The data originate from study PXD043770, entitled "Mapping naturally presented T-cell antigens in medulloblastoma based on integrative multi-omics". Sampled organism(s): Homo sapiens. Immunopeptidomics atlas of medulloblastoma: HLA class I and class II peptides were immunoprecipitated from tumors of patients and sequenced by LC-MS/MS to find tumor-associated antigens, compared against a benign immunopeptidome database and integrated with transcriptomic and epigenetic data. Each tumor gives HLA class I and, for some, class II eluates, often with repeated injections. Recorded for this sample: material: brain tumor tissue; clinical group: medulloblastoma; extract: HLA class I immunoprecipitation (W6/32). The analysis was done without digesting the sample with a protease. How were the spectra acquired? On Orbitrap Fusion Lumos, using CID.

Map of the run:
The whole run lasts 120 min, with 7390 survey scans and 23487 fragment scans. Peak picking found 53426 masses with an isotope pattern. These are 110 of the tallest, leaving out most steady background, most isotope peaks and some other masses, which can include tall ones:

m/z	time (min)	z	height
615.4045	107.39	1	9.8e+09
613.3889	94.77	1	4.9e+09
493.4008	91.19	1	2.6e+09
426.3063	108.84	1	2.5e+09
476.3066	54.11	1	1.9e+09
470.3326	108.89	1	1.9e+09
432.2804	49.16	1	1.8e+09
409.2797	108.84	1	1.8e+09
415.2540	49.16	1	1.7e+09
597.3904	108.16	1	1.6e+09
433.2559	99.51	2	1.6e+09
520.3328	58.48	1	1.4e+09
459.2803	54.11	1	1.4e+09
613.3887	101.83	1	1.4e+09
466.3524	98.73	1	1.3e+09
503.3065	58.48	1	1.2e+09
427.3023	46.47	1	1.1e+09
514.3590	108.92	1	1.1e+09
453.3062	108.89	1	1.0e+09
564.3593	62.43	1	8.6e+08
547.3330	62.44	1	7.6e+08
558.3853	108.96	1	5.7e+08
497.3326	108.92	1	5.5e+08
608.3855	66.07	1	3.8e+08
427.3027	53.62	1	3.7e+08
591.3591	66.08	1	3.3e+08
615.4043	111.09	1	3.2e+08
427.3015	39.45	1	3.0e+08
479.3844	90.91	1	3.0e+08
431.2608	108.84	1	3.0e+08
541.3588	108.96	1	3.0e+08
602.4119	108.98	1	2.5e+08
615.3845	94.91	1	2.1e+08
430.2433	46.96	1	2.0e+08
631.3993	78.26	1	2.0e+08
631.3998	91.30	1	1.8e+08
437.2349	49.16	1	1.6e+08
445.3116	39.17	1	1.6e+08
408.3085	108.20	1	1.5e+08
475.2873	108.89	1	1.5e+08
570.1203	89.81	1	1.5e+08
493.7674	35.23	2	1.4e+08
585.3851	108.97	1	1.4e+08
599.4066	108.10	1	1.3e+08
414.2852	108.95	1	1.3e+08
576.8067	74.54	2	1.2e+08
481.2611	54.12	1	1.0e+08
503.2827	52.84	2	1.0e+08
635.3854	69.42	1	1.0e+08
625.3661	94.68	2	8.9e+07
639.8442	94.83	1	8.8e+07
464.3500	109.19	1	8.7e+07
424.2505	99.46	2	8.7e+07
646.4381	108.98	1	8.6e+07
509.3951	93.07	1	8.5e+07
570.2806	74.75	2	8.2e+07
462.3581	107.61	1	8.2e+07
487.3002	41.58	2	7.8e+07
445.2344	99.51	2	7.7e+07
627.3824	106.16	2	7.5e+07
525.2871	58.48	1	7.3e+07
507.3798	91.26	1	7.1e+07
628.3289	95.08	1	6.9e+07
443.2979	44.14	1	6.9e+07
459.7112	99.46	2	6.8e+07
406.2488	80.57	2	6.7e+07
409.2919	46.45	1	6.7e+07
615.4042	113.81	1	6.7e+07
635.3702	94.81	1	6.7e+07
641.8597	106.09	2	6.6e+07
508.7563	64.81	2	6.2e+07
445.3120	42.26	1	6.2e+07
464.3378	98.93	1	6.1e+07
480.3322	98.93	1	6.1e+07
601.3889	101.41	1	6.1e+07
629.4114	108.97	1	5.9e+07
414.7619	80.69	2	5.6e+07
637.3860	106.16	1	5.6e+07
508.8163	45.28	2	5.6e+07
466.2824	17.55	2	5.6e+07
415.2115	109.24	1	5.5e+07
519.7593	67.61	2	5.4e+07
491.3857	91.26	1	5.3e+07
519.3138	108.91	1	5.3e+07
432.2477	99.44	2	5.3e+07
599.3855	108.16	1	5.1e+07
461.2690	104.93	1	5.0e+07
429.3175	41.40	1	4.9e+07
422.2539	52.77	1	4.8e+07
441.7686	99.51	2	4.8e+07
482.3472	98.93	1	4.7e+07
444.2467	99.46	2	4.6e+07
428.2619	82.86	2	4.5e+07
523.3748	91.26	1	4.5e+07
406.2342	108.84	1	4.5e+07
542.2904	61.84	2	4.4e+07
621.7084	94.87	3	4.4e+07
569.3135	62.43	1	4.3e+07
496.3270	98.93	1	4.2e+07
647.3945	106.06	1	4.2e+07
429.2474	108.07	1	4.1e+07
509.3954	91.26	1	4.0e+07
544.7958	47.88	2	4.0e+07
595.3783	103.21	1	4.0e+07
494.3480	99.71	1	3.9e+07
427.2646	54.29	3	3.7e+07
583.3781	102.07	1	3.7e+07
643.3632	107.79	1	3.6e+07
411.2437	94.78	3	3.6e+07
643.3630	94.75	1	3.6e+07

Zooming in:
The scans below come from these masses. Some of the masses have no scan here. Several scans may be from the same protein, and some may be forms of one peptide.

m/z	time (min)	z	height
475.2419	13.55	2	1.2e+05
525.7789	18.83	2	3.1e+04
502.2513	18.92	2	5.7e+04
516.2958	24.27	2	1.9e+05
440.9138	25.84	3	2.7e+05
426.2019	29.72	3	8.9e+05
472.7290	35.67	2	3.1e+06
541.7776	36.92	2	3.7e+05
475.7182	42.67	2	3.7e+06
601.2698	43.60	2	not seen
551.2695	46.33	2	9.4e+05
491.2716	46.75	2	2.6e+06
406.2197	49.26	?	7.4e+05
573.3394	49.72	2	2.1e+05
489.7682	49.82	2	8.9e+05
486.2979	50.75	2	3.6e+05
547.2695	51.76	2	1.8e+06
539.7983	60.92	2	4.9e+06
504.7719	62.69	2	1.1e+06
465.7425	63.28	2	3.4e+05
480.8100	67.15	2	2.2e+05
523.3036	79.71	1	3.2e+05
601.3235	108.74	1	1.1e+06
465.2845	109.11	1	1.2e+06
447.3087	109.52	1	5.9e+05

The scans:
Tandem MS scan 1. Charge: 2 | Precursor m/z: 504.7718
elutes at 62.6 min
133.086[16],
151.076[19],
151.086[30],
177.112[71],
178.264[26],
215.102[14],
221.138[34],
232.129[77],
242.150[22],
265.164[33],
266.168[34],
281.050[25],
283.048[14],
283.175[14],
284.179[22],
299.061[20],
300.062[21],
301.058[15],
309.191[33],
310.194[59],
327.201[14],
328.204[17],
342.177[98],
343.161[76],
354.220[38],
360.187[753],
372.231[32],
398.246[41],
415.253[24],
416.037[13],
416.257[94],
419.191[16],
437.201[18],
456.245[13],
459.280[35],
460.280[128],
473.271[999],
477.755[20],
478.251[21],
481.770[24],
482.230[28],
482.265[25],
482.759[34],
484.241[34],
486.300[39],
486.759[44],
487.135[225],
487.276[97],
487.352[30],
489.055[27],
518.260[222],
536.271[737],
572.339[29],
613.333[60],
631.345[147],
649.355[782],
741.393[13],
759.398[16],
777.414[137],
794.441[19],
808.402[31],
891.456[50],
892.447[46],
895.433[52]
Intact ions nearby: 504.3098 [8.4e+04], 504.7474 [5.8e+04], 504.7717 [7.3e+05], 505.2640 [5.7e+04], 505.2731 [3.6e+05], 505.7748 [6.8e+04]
First choice: FSTTVIQNV
Conf.: 99%
Source protein: V-type proton ATPase subunit D (ATP6V1D, Q9Y5K8)
Fragment matches:
473.271 y4
649.355 b6
360.187 y3
536.271 b5
518.260 b5-H2O
631.345 b6-H2O
777.414 b7
342.177 y3-H2O
232.129 y2
343.161 y3-NH3
891.456 b8
572.339 y5
415.253 internal-TTVI
242.150 internal-IQ
437.201 b4
759.398 b7-H2O
419.191 b4-H2O
215.102 y2-NH3
456.245 y4-NH3

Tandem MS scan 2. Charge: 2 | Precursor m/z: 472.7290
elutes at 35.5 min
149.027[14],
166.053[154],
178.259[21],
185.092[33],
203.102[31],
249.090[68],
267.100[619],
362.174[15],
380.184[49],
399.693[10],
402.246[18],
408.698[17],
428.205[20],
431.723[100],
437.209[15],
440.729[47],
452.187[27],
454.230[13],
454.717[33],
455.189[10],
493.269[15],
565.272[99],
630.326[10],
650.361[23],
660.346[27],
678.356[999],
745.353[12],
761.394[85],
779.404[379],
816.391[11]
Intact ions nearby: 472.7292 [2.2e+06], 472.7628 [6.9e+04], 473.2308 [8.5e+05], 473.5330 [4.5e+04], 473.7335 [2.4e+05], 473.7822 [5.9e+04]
First choice: AGADHIITM[+15.9949]
Conf.: 99%
Source protein: Ribose-phosphate pyrophosphokinase 1 (PRPS1, P60891) (or a close relative)
Fragment matches:
678.356 b7
267.100 y2
779.404 b8
166.053 y1
565.272 b6
761.394 b8-H2O
249.090 y2-H2O
380.184 y3
440.729 parent-CH4SO(2+)
203.102 y2-CH4SO
660.346 b7-H2O
452.187 b5
650.361 a7
428.205 y8-H2O(2+)
408.698 y7(2+)
493.269 y4
362.174 y3-H2O
437.209 y8(2+)
745.353 y6
816.391 y7
399.693 y7-H2O(2+)
630.326 y5

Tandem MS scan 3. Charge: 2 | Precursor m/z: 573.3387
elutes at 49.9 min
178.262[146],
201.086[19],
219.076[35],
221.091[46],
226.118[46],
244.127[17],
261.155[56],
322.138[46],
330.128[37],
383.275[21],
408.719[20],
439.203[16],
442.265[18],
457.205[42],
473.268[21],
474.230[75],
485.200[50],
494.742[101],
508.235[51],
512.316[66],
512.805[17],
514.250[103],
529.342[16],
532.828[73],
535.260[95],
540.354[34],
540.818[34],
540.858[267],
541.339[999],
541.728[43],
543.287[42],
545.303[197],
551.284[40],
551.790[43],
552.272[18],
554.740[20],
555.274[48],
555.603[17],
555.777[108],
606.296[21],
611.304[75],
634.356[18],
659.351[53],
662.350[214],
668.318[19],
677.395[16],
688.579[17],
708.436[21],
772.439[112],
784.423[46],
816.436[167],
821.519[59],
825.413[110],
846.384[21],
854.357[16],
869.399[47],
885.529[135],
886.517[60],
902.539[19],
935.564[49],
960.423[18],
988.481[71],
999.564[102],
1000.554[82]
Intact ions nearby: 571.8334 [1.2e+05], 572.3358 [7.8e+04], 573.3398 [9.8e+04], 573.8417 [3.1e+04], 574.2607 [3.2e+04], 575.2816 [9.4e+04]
First choice: RLLEM[+15.9949]ILNK
Conf.: 90%
Source protein: Aldo-keto reductase family 1 member C2 (AKR1C2, P52895)
Fragment matches:
541.339 parent-CH4SO(2+)
885.529 b7
772.439 b6
999.564 b8
512.316 b4
821.519 b7-CH4SO
261.155 y2
659.351 b5
935.564 b8-CH4SO
383.275 b3
708.436 b6-CH4SO
634.356 y5
244.127 y2-NH3

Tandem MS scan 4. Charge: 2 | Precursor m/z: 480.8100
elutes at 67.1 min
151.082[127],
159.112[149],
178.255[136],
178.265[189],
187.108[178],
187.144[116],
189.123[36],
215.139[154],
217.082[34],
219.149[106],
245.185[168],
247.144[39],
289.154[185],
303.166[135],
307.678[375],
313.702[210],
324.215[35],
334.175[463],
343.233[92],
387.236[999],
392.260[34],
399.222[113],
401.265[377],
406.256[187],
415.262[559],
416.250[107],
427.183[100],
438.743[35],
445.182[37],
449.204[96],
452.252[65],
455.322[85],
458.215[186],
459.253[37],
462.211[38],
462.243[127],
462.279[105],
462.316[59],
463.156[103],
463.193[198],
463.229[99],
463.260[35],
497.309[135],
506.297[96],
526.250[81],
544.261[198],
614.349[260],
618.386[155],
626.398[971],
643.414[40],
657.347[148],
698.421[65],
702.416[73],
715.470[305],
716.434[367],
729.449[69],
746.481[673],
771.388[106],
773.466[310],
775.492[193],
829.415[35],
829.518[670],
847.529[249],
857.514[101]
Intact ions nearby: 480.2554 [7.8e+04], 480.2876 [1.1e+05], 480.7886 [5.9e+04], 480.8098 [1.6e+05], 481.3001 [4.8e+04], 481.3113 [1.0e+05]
First choice: LTKYPLLL
Conf.: 60%
Other candidates: ITKYPLLL - 20%; ITKYPLLI - 20%
The sequence fits with Ile and with Leu.
Source protein: Rho guanine nucleotide exchange factor 12 (ARHGEF12, Q9NZN5) (or a close relative)
Fragment matches (first sequence):
746.481 y6
829.518 b7
415.262 b7(2+)
716.434 b6
847.529 y7
406.256 b7-H2O(2+)
245.185 y2
618.386 y5
215.139 b2
187.144 a2
506.297 b4
343.233 b3
455.322 y4
729.449 y6-NH3
698.421 b6-H2O
Looks chimeric with: EVSEVLNGL (2+, m/z 480.26): y2 189.123, y3 303.166, y4 416.250, b5 544.261, b6 657.347, b7 771.388

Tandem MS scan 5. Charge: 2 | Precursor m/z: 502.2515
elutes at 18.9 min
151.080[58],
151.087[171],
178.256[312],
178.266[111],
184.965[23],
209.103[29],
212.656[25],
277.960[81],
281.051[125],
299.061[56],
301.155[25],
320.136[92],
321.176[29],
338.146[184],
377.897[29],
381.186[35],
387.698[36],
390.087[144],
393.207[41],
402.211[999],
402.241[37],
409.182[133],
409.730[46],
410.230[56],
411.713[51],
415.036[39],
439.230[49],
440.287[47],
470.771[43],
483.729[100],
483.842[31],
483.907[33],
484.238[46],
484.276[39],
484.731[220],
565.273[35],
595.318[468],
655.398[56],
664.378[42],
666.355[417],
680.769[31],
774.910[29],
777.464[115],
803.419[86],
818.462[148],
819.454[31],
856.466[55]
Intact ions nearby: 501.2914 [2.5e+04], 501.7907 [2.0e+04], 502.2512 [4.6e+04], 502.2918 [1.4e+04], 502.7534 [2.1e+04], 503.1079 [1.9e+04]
First choice: AEHAGVRTY
Conf.: 99%
Source protein: Pleckstrin homology domain-containing family A member 6 (PLEKHA6, Q9Y2H5)
Fragment matches:
402.211 y7(2+)
595.318 y5
666.355 y6
338.146 b3
409.182 b4
320.136 b3-H2O
803.419 y7
411.713 b8(2+)
439.230 y3
393.207 y7-H2O(2+)
381.186 a4
565.273 b6
209.103 internal-HA

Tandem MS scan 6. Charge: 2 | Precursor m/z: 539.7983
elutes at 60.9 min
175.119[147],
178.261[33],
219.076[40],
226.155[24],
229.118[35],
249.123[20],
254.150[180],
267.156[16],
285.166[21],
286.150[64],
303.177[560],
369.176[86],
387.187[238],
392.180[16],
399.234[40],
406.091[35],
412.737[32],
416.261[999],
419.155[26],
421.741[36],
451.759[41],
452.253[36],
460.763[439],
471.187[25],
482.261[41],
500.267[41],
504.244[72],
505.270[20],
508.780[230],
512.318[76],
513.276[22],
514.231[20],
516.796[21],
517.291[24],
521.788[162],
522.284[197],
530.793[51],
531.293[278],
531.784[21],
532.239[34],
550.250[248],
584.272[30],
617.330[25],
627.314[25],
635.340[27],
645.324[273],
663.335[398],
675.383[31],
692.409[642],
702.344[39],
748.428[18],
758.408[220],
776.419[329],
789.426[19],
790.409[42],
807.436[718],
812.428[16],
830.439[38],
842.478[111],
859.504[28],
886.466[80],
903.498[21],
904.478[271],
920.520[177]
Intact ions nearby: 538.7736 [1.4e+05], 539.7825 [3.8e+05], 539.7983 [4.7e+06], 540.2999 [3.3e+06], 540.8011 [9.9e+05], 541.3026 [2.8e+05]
First choice: GTLDYILQR
Conf.: 99%
Source protein: Alpha-ketoglutarate-dependent dioxygenase FTO (FTO, Q9C0B1)
Fragment matches:
416.261 y3
807.436 y6
692.409 y5
303.177 y2
460.763 y7(2+)
663.335 b6
776.419 b7
645.324 b6-H2O
904.478 b8
550.250 b5
387.187 b4
758.408 b7-H2O
254.150 b3-H2O
920.520 y7
175.119 y1
369.176 b4-H2O
886.466 b8-H2O
512.318 y4-NH3
286.150 y2-NH3
530.793 parent-H2O(2+)
790.409 y6-NH3
451.759 y7-H2O(2+)
399.234 y3-NH3
452.253 y7-NH3(2+)
229.118 internal-LD
532.239 b5-H2O
675.383 y5-NH3
635.340 a6
285.166 y2-H2O
903.498 y7-NH3
789.426 y6-H2O
748.428 a7
392.180 internal-LDY

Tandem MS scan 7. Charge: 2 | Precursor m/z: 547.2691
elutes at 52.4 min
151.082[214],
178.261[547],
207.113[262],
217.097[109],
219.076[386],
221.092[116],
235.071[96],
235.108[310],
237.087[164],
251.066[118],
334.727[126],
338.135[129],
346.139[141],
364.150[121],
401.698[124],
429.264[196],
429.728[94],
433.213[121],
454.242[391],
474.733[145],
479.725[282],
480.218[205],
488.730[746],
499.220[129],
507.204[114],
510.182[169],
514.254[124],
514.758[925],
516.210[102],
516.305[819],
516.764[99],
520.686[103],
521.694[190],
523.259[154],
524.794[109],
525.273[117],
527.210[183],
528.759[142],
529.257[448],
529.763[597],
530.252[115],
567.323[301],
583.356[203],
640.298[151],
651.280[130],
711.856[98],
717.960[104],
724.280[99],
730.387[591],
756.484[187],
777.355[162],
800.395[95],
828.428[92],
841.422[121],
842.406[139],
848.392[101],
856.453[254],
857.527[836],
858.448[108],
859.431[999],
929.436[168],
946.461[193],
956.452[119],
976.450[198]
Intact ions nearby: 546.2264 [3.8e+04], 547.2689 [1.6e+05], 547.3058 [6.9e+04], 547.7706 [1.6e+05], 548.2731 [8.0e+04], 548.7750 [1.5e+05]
First choice: FSEYIHAQV
Conf.: 99%
Source protein: Peptidyl-prolyl cis-trans isomerase FKBP9 (FKBP9, O95302) (or a close relative)
Fragment matches:
859.431 y7
488.730 b8(2+)
730.387 y6
454.242 y4
235.108 b2
567.323 y5
479.725 b8-H2O(2+)
207.113 a2
480.218 b8-NH3(2+)
976.450 b8
946.461 y8
527.210 b4
929.436 y8-NH3
777.355 b6
640.298 b5
346.139 b3-H2O
842.406 y7-NH3
499.220 a4
841.422 y7-H2O
364.150 b3
217.097 b2-H2O
848.392 b7

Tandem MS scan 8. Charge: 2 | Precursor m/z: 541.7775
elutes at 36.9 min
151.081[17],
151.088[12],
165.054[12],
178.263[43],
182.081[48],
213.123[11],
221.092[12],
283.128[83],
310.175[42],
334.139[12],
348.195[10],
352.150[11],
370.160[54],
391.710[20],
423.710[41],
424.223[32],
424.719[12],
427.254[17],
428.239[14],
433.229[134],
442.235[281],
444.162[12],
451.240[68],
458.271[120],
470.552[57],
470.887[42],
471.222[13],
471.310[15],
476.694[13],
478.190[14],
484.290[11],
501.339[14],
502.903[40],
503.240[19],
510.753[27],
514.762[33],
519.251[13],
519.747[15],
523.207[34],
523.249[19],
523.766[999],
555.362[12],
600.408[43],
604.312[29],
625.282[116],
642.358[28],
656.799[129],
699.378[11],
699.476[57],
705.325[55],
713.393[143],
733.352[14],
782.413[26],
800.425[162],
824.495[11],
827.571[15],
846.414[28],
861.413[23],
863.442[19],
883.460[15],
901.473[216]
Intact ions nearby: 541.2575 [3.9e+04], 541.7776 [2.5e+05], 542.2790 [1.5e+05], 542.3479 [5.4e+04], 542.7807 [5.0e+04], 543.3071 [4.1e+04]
First choice: RLSTPSASTY
Conf.: 99%
Source protein: BCL2/adenovirus E1B 19 kDa protein-interacting protein 3-like (BNIP3L, O60238)
Fragment matches:
442.235 b9-H2O(2+)
901.473 b9
800.425 b8
713.393 b7
458.271 b4
625.282 y6
283.128 y2
451.240 b9(2+)
370.160 y3
182.081 y1
642.358 b6
782.413 b8-H2O
391.710 b8-H2O(2+)
883.460 b9-H2O
352.150 y3-H2O
348.195 b7-H2O(2+)

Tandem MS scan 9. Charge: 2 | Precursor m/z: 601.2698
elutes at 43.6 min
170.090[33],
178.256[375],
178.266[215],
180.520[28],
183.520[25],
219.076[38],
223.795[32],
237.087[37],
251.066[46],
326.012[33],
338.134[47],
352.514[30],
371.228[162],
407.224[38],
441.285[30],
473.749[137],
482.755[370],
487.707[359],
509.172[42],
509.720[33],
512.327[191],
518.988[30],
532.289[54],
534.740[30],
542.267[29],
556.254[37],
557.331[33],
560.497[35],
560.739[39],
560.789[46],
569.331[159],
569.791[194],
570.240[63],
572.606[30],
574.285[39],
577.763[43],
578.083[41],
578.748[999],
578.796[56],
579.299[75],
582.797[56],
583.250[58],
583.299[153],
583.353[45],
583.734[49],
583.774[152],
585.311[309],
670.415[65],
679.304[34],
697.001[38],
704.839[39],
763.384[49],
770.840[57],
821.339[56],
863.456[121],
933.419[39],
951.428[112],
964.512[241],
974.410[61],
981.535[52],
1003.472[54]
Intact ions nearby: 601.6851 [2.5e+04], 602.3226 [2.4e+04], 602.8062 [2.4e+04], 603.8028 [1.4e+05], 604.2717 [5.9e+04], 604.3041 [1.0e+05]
First choice: not identified

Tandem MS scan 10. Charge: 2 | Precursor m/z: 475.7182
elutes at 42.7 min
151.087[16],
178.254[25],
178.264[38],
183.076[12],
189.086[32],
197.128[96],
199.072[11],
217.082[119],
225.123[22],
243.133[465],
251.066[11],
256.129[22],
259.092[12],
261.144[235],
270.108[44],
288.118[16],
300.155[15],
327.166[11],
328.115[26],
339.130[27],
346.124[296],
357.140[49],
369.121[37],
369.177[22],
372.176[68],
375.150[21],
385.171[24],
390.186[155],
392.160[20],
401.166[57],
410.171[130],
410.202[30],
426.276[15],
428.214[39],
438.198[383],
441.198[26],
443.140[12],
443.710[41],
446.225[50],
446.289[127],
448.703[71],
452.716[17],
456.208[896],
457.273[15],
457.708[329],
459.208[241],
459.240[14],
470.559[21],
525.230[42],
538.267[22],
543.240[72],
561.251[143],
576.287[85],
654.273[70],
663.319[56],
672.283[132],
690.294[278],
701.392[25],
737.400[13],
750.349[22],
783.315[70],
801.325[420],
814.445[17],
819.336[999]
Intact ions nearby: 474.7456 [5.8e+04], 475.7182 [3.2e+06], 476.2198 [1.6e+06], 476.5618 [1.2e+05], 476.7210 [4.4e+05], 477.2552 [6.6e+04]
First choice: EASSVSEEL
Conf.: 99%
Source protein: Alpha-ketoglutarate-dependent dioxygenase FTO (FTO, Q9C0B1)
Fragment matches:
819.336 b8
456.208 b5-H2O
243.133 y2-H2O
801.325 b8-H2O
346.124 internal-SEE
690.294 b7
459.208 y4-H2O
261.144 y2
390.186 y3
561.251 b6
672.283 b7-H2O
217.082 internal-SE
576.287 y5
543.240 b6-H2O
372.176 y3-H2O
663.319 y6
357.140 b4-H2O
270.108 b3-H2O
189.086 internal-SE-CO
328.115 internal-SEE-H2O
750.349 y7
375.150 b4
288.118 b3
183.076 b2-H2O
259.092 internal-EE
199.072 internal-SE-H2O

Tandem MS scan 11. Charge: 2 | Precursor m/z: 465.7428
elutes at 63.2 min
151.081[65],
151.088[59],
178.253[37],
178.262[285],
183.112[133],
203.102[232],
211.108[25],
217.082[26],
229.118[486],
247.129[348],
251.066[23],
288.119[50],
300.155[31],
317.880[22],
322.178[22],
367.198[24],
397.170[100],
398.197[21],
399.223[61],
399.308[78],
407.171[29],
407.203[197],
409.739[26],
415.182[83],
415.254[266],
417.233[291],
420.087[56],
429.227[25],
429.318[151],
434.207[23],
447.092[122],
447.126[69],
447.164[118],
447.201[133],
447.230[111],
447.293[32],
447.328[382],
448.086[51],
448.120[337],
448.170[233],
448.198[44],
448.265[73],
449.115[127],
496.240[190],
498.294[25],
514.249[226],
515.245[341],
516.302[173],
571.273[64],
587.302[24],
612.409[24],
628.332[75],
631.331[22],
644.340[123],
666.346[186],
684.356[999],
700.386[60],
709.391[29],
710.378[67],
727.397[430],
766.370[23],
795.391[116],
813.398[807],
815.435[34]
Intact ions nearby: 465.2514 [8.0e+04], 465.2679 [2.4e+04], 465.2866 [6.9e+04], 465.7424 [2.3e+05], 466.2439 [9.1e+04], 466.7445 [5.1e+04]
First choice: EVADVGIEV
Conf.: 99%
Source protein: Zinc finger protein 800 (ZNF800, Q2TB10)
Fragment matches:
684.356 b7
813.398 b8
229.118 b2
247.129 y2
417.233 y4
514.249 b5
496.240 b5-H2O
666.346 b7-H2O
516.302 y5
795.391 b8-H2O
397.170 b4-H2O
415.182 b4
571.273 b6
399.223 y4-H2O
300.155 b3
498.294 y5-H2O
211.108 b2-H2O
631.331 y6

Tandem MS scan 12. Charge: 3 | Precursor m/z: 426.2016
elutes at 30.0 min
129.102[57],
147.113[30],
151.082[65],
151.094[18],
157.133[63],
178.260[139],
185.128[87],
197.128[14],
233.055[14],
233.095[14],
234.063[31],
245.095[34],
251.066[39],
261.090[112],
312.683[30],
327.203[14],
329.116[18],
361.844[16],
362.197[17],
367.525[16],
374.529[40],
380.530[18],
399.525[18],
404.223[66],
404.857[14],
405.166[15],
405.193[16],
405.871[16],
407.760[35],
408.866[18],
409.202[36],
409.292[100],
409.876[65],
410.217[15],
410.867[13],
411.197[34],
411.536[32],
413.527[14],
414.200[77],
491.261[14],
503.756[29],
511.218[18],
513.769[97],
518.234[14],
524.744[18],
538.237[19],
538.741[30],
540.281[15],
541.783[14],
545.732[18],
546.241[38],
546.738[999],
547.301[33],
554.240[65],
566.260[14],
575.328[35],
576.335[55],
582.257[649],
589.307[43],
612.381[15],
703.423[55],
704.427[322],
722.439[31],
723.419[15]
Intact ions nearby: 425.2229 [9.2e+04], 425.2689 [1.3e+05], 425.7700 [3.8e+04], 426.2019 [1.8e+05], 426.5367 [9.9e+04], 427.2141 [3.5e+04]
First choice: no reliable match

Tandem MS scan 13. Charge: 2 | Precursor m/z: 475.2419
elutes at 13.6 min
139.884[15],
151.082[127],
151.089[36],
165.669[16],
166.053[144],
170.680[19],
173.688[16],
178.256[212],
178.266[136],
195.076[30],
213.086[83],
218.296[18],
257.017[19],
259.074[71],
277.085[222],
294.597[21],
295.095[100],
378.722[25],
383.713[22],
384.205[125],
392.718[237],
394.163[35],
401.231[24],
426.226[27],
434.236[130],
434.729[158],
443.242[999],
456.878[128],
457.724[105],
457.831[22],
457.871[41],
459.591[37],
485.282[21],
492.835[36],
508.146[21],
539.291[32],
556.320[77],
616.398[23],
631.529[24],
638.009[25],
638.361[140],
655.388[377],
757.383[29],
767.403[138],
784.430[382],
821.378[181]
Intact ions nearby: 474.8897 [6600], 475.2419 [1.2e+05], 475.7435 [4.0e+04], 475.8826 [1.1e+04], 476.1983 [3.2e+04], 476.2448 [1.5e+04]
First choice: KAREAVEM[+15.9949]
Conf.: 95%
Source protein: SNW domain-containing protein 1 (SNW1, Q13573)
Fragment matches:
443.242 parent-CH4SO(2+)
784.430 b7
655.388 b6
392.718 b7(2+)
277.085 y2-H2O
821.378 y7
166.053 y1
638.361 b6-NH3
767.403 b7-NH3
384.205 b7-NH3(2+)
295.095 y2
556.320 b5
394.163 y3
539.291 b5-NH3
757.383 y7-CH4SO
383.713 b7-H2O(2+)
485.282 b4

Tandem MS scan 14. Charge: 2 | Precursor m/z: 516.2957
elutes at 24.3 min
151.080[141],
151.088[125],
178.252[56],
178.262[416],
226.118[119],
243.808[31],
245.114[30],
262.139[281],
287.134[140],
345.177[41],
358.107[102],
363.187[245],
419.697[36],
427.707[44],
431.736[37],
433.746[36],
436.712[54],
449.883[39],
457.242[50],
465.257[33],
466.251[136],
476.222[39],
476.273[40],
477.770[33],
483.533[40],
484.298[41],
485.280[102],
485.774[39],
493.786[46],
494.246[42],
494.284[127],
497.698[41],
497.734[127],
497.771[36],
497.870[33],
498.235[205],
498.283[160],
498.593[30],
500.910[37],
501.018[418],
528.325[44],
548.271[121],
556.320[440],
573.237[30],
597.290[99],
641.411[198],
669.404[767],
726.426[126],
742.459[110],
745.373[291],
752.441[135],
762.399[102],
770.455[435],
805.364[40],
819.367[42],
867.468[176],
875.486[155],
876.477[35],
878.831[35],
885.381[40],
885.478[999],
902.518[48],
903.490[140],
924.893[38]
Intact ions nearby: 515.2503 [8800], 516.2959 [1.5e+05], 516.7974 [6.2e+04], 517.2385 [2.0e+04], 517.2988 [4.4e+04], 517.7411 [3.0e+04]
First choice: RLAGSALTDK
Conf.: 99%
Source protein: Rho guanine nucleotide exchange factor 12 (ARHGEF12, Q9NZN5)
Fragment matches:
885.478 b9
669.404 b7
556.320 b6
770.455 b8
745.373 y8-NH3
262.139 y2
363.187 y3
641.411 a7
867.468 b9-H2O
875.486 y9
287.134 internal-AGSA
752.441 b8-H2O
742.459 a8
762.399 y8
485.280 b5
528.325 a6
345.177 y3-H2O
476.273 y4
245.114 y2-NH3

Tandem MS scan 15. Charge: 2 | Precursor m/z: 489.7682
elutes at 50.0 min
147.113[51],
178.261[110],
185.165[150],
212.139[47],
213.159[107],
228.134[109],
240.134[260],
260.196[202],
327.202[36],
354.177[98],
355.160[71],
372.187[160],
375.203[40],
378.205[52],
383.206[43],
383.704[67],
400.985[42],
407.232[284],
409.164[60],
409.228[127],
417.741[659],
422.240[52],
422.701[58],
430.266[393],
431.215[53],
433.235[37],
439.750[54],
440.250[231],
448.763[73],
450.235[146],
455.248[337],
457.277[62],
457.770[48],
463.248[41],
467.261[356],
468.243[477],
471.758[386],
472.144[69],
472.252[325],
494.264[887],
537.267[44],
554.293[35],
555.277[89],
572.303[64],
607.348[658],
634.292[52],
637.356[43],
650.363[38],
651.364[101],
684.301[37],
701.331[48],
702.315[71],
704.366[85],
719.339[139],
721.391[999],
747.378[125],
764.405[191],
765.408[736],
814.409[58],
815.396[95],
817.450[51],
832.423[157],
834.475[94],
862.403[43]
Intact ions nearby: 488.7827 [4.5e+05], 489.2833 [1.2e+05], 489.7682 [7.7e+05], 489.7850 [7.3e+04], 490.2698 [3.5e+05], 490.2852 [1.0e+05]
First choice: LKSGGEM[+15.9949]LK
Conf.: 60%
Other candidates: anything else - 40%
Fragment matches:
407.232 y3
260.196 y2
832.423 b8
719.339 b7
815.396 b8-NH3
555.277 b6-NH3
702.315 b7-NH3
572.303 b6
814.409 b8-H2O
147.113 y1
701.331 b7-H2O
457.770 parent-CH4SO(2+)
554.293 b6-H2O

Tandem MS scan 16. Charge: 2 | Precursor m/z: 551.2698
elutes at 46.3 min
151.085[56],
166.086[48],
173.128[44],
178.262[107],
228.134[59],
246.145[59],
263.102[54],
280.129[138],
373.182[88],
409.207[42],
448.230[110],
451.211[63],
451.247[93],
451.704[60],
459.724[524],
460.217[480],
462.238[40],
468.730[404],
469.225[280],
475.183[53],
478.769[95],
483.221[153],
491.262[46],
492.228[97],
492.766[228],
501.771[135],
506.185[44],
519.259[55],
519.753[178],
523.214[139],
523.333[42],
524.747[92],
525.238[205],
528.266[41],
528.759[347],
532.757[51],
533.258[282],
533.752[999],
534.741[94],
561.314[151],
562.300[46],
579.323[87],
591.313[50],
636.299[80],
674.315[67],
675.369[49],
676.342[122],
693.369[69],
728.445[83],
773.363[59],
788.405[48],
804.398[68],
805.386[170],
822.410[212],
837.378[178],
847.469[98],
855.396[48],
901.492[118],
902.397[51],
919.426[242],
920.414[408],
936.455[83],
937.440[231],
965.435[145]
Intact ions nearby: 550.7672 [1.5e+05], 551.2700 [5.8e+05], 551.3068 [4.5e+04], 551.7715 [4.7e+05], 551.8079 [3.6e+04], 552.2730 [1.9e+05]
First choice: QTVHINENF
Conf.: 99%
Source protein: SNW domain-containing protein 1 (SNW1, Q13573)
Fragment matches:
459.724 b8-H2O(2+)
460.217 b8-NH3(2+)
468.730 b8(2+)
919.426 b8-NH3
822.410 b7
805.386 b7-NH3
561.314 b5-H2O
523.214 y4
280.129 y2
676.342 b6-NH3
448.230 b4-H2O
579.323 b5
936.455 b8
636.299 y5
693.369 b6
804.398 b7-H2O
773.363 y6
263.102 y2-NH3
166.086 y1
855.396 y7-NH3
562.300 b5-NH3
506.185 y4-NH3

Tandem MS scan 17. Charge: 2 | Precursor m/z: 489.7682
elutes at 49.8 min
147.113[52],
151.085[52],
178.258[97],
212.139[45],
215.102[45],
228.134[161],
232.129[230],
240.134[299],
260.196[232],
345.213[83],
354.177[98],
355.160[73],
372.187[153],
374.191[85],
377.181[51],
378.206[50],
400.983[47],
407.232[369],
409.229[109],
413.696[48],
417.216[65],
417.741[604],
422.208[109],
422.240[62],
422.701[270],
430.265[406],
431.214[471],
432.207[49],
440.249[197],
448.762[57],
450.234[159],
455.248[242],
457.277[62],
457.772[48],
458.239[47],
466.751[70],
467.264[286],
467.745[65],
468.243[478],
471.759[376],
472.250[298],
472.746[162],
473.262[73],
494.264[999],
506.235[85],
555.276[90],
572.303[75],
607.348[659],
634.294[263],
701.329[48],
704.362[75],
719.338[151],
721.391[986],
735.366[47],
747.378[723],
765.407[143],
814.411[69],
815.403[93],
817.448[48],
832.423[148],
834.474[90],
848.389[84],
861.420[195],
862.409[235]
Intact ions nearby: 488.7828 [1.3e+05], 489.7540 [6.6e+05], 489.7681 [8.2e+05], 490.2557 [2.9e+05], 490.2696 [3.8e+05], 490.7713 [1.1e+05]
First choice: LSQVGSM[+15.9949]LK
Conf.: 45%
Other candidates: anything else - 55%
Source protein: Inactive ubiquitin carboxyl-terminal hydrolase MINDY-4B (MINDY4B, A8MYZ0), if the peptide is right
Fragment matches:
494.264 y4
468.243 b5-NH3
430.265 y4-CH4SO
407.232 y3
467.264 b5-H2O
260.196 y2
372.187 internal-SQVG
719.338 b7
832.423 b8
815.403 b8-NH3
555.276 b6-NH3
572.303 b6
814.411 b8-H2O
147.113 y1
701.329 b7-H2O

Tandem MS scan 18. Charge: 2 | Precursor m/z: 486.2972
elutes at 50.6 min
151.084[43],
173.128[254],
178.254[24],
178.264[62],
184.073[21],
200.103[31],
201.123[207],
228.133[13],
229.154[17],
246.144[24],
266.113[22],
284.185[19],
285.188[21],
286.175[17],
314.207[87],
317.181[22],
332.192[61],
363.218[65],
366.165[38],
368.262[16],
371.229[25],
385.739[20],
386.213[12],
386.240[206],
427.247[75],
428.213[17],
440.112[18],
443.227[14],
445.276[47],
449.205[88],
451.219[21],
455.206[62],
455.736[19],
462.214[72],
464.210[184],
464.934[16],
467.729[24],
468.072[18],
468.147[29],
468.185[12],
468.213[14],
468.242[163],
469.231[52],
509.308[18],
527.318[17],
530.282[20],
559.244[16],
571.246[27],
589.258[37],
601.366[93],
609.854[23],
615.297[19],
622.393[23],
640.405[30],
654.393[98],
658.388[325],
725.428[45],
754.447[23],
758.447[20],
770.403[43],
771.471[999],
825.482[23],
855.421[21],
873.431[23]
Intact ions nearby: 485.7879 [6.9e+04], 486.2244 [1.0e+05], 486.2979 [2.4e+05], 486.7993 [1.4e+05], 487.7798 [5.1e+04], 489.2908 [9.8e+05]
First choice: TVLGGVLGQK
Conf.: 99%
Source protein: Adenylate cyclase type 3 (ADCY3, O60266)
Fragment matches:
771.471 y8
658.388 y7
173.128 a2
201.123 b2
386.240 y8(2+)
601.366 y6
314.207 b3
332.192 y3
445.276 y4
640.405 b7
371.229 b4
754.447 y8-NH3
622.393 b7-H2O
825.482 b9
509.308 b6-H2O
527.318 b6
228.133 internal-LGG

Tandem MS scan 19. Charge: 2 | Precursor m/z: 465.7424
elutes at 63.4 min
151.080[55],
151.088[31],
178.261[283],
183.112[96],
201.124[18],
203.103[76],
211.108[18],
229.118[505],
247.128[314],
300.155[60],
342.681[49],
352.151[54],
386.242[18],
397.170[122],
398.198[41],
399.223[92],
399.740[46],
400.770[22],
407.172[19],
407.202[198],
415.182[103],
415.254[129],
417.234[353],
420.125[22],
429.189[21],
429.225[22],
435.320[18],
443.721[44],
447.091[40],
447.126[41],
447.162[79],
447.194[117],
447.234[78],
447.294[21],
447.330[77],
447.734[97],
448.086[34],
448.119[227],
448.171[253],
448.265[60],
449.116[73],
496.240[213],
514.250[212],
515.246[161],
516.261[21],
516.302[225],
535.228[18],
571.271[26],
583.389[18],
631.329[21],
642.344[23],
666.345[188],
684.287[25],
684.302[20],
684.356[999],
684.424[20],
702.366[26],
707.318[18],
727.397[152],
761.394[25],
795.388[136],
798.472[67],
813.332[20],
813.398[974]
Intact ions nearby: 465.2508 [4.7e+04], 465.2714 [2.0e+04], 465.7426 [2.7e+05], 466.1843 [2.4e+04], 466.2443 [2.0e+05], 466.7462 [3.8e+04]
Same precursor as scan 11 and at about the same time. Shared peaks include that scan's b5, b6, b7, b8, y2, y4, y5 and y6.
First choice: EVADVGIEV
Conf.: 99%
Source protein: Zinc finger protein 800 (ZNF800, Q2TB10)
Fragment matches:
684.356 b7
813.398 b8
229.118 b2
417.234 y4
247.128 y2
516.302 y5
496.240 b5-H2O
514.250 b5
666.345 b7-H2O
795.388 b8-H2O
397.170 b4-H2O
415.182 b4
399.223 y4-H2O
300.155 b3
571.271 b6
702.366 y7
631.329 y6
211.108 b2-H2O
201.124 a2

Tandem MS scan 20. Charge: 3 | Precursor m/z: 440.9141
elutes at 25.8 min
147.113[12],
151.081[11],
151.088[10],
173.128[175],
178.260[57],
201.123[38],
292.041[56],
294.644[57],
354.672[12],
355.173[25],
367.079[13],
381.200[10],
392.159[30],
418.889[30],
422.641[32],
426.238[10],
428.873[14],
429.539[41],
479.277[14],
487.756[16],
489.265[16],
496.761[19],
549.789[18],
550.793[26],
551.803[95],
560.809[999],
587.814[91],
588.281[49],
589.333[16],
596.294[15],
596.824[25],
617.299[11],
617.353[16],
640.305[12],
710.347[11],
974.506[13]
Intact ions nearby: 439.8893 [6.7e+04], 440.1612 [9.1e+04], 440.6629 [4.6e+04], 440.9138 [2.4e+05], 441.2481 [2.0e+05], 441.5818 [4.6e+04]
First choice: SIYRPSKNLDK
Conf.: 99%
Source protein: SNW domain-containing protein 1 (SNW1, Q13573)
Fragment matches:
560.809 y9(2+)
173.128 a2
551.803 y9-H2O(2+)
587.814 b10(2+)
201.123 b2
489.265 y4
479.277 y8(2+)
147.113 y1

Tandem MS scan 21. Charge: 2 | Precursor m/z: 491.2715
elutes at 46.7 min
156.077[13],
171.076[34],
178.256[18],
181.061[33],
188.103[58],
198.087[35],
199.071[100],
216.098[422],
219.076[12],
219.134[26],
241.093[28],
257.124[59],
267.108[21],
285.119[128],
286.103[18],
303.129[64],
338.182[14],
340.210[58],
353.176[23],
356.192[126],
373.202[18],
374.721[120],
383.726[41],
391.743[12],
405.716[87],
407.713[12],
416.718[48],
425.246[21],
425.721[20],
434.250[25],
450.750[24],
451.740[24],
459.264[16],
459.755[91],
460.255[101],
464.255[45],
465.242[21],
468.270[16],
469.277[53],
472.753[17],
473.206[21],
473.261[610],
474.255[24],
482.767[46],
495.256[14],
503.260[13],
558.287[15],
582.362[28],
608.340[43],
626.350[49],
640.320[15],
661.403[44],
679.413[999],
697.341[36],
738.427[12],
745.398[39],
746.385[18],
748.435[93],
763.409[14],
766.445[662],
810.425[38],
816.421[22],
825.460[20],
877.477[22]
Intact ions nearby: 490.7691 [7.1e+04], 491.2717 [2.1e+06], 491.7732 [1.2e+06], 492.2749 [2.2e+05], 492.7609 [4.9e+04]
First choice: NTSPIIHSI
Conf.: 99%
Source protein: Pleckstrin homology domain-containing family G member 4B (PLEKHG4B, Q96PX9)
Fragment matches:
679.413 y6
766.445 y7
216.098 b2
285.119 b3-H2O
356.192 y3
374.721 y7-H2O(2+)
199.071 b2-NH3
748.435 y7-H2O
303.129 b3
188.103 a2
340.210 y6(2+)
469.277 y4
626.350 b6
416.718 b8-H2O(2+)
661.403 y6-H2O
608.340 b6-H2O
383.726 y7(2+)
745.398 b7-H2O
198.087 b2-H2O
582.362 y5
219.134 y2
434.250 y8(2+)
425.246 y8-H2O(2+)
425.721 b8(2+)
286.103 b3-NH3
746.385 b7-NH3
373.202 b7-H2O(2+)
495.256 b5-H2O
338.182 y3-H2O
763.409 b7

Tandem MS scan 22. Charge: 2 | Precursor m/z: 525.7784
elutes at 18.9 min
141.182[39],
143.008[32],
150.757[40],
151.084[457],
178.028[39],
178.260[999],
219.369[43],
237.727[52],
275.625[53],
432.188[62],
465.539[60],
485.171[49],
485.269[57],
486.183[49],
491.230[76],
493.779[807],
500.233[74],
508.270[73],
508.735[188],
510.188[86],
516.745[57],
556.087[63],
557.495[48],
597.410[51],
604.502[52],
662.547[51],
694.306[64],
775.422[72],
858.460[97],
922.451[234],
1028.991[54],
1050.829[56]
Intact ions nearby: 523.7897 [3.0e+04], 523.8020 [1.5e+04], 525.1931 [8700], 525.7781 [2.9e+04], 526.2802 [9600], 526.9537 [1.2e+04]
First choice: not identified

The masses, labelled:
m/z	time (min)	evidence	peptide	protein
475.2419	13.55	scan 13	KAREAVEM[+15.9949]	SNW1
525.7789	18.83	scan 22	unassigned	-
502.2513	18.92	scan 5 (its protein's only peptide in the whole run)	AEHAGVRTY	PLEKHA6 (rests on one peptide)
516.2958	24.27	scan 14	RLAGSALTDK	ARHGEF12
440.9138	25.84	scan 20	SIYRPSKNLDK	SNW1
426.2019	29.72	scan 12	unassigned	-
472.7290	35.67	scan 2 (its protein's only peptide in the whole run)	AGADHIITM[+15.9949]	PRPS1 (or a close relative) (rests on one peptide)
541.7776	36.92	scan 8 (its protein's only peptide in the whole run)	RLSTPSASTY	BNIP3L (rests on one peptide)
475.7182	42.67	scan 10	EASSVSEEL	FTO
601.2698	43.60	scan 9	unassigned	-
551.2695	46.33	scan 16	QTVHINENF	SNW1
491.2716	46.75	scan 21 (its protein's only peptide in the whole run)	NTSPIIHSI	PLEKHG4B (rests on one peptide)
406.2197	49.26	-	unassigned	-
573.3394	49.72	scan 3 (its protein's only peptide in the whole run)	RLLEM[+15.9949]ILNK	AKR1C2 (rests on one peptide)
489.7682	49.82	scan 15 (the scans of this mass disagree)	LKSGGEM[+15.9949]LK (uncertain)	-
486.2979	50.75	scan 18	TVLGGVLGQK	ADCY3
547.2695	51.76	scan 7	FSEYIHAQV	FKBP9 (or a close relative)
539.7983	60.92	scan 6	GTLDYILQR	FTO
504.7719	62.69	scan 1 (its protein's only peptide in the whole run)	FSTTVIQNV	ATP6V1D (rests on one peptide)
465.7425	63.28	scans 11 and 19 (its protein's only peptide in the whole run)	EVADVGIEV	ZNF800 (rests on one peptide)
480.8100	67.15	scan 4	LTKYPLLL (I or L uncertain)	ARHGEF12 (or a close relative)
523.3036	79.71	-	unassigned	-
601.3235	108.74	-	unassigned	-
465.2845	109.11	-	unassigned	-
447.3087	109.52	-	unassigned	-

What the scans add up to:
- Scans 4 and 14: 2 peptides of Rho guanine nucleotide exchange factor 12 (ARHGEF12, Q9NZN5). These scans cover residues 937-944 and 1530-1539 of its 1544 residues. 1 of the peptides could also come from a close relative.
- Scans 6 and 10: 2 peptides of Alpha-ketoglutarate-dependent dioxygenase FTO (FTO, Q9C0B1). These scans cover residues 53-61 and 329-337 of its 505 residues.
- Scans 13, 16 and 20: 3 peptides of SNW domain-containing protein 1 (SNW1, Q13573). These scans cover residues 276-284, 297-304 and 446-456 of its 536 residues.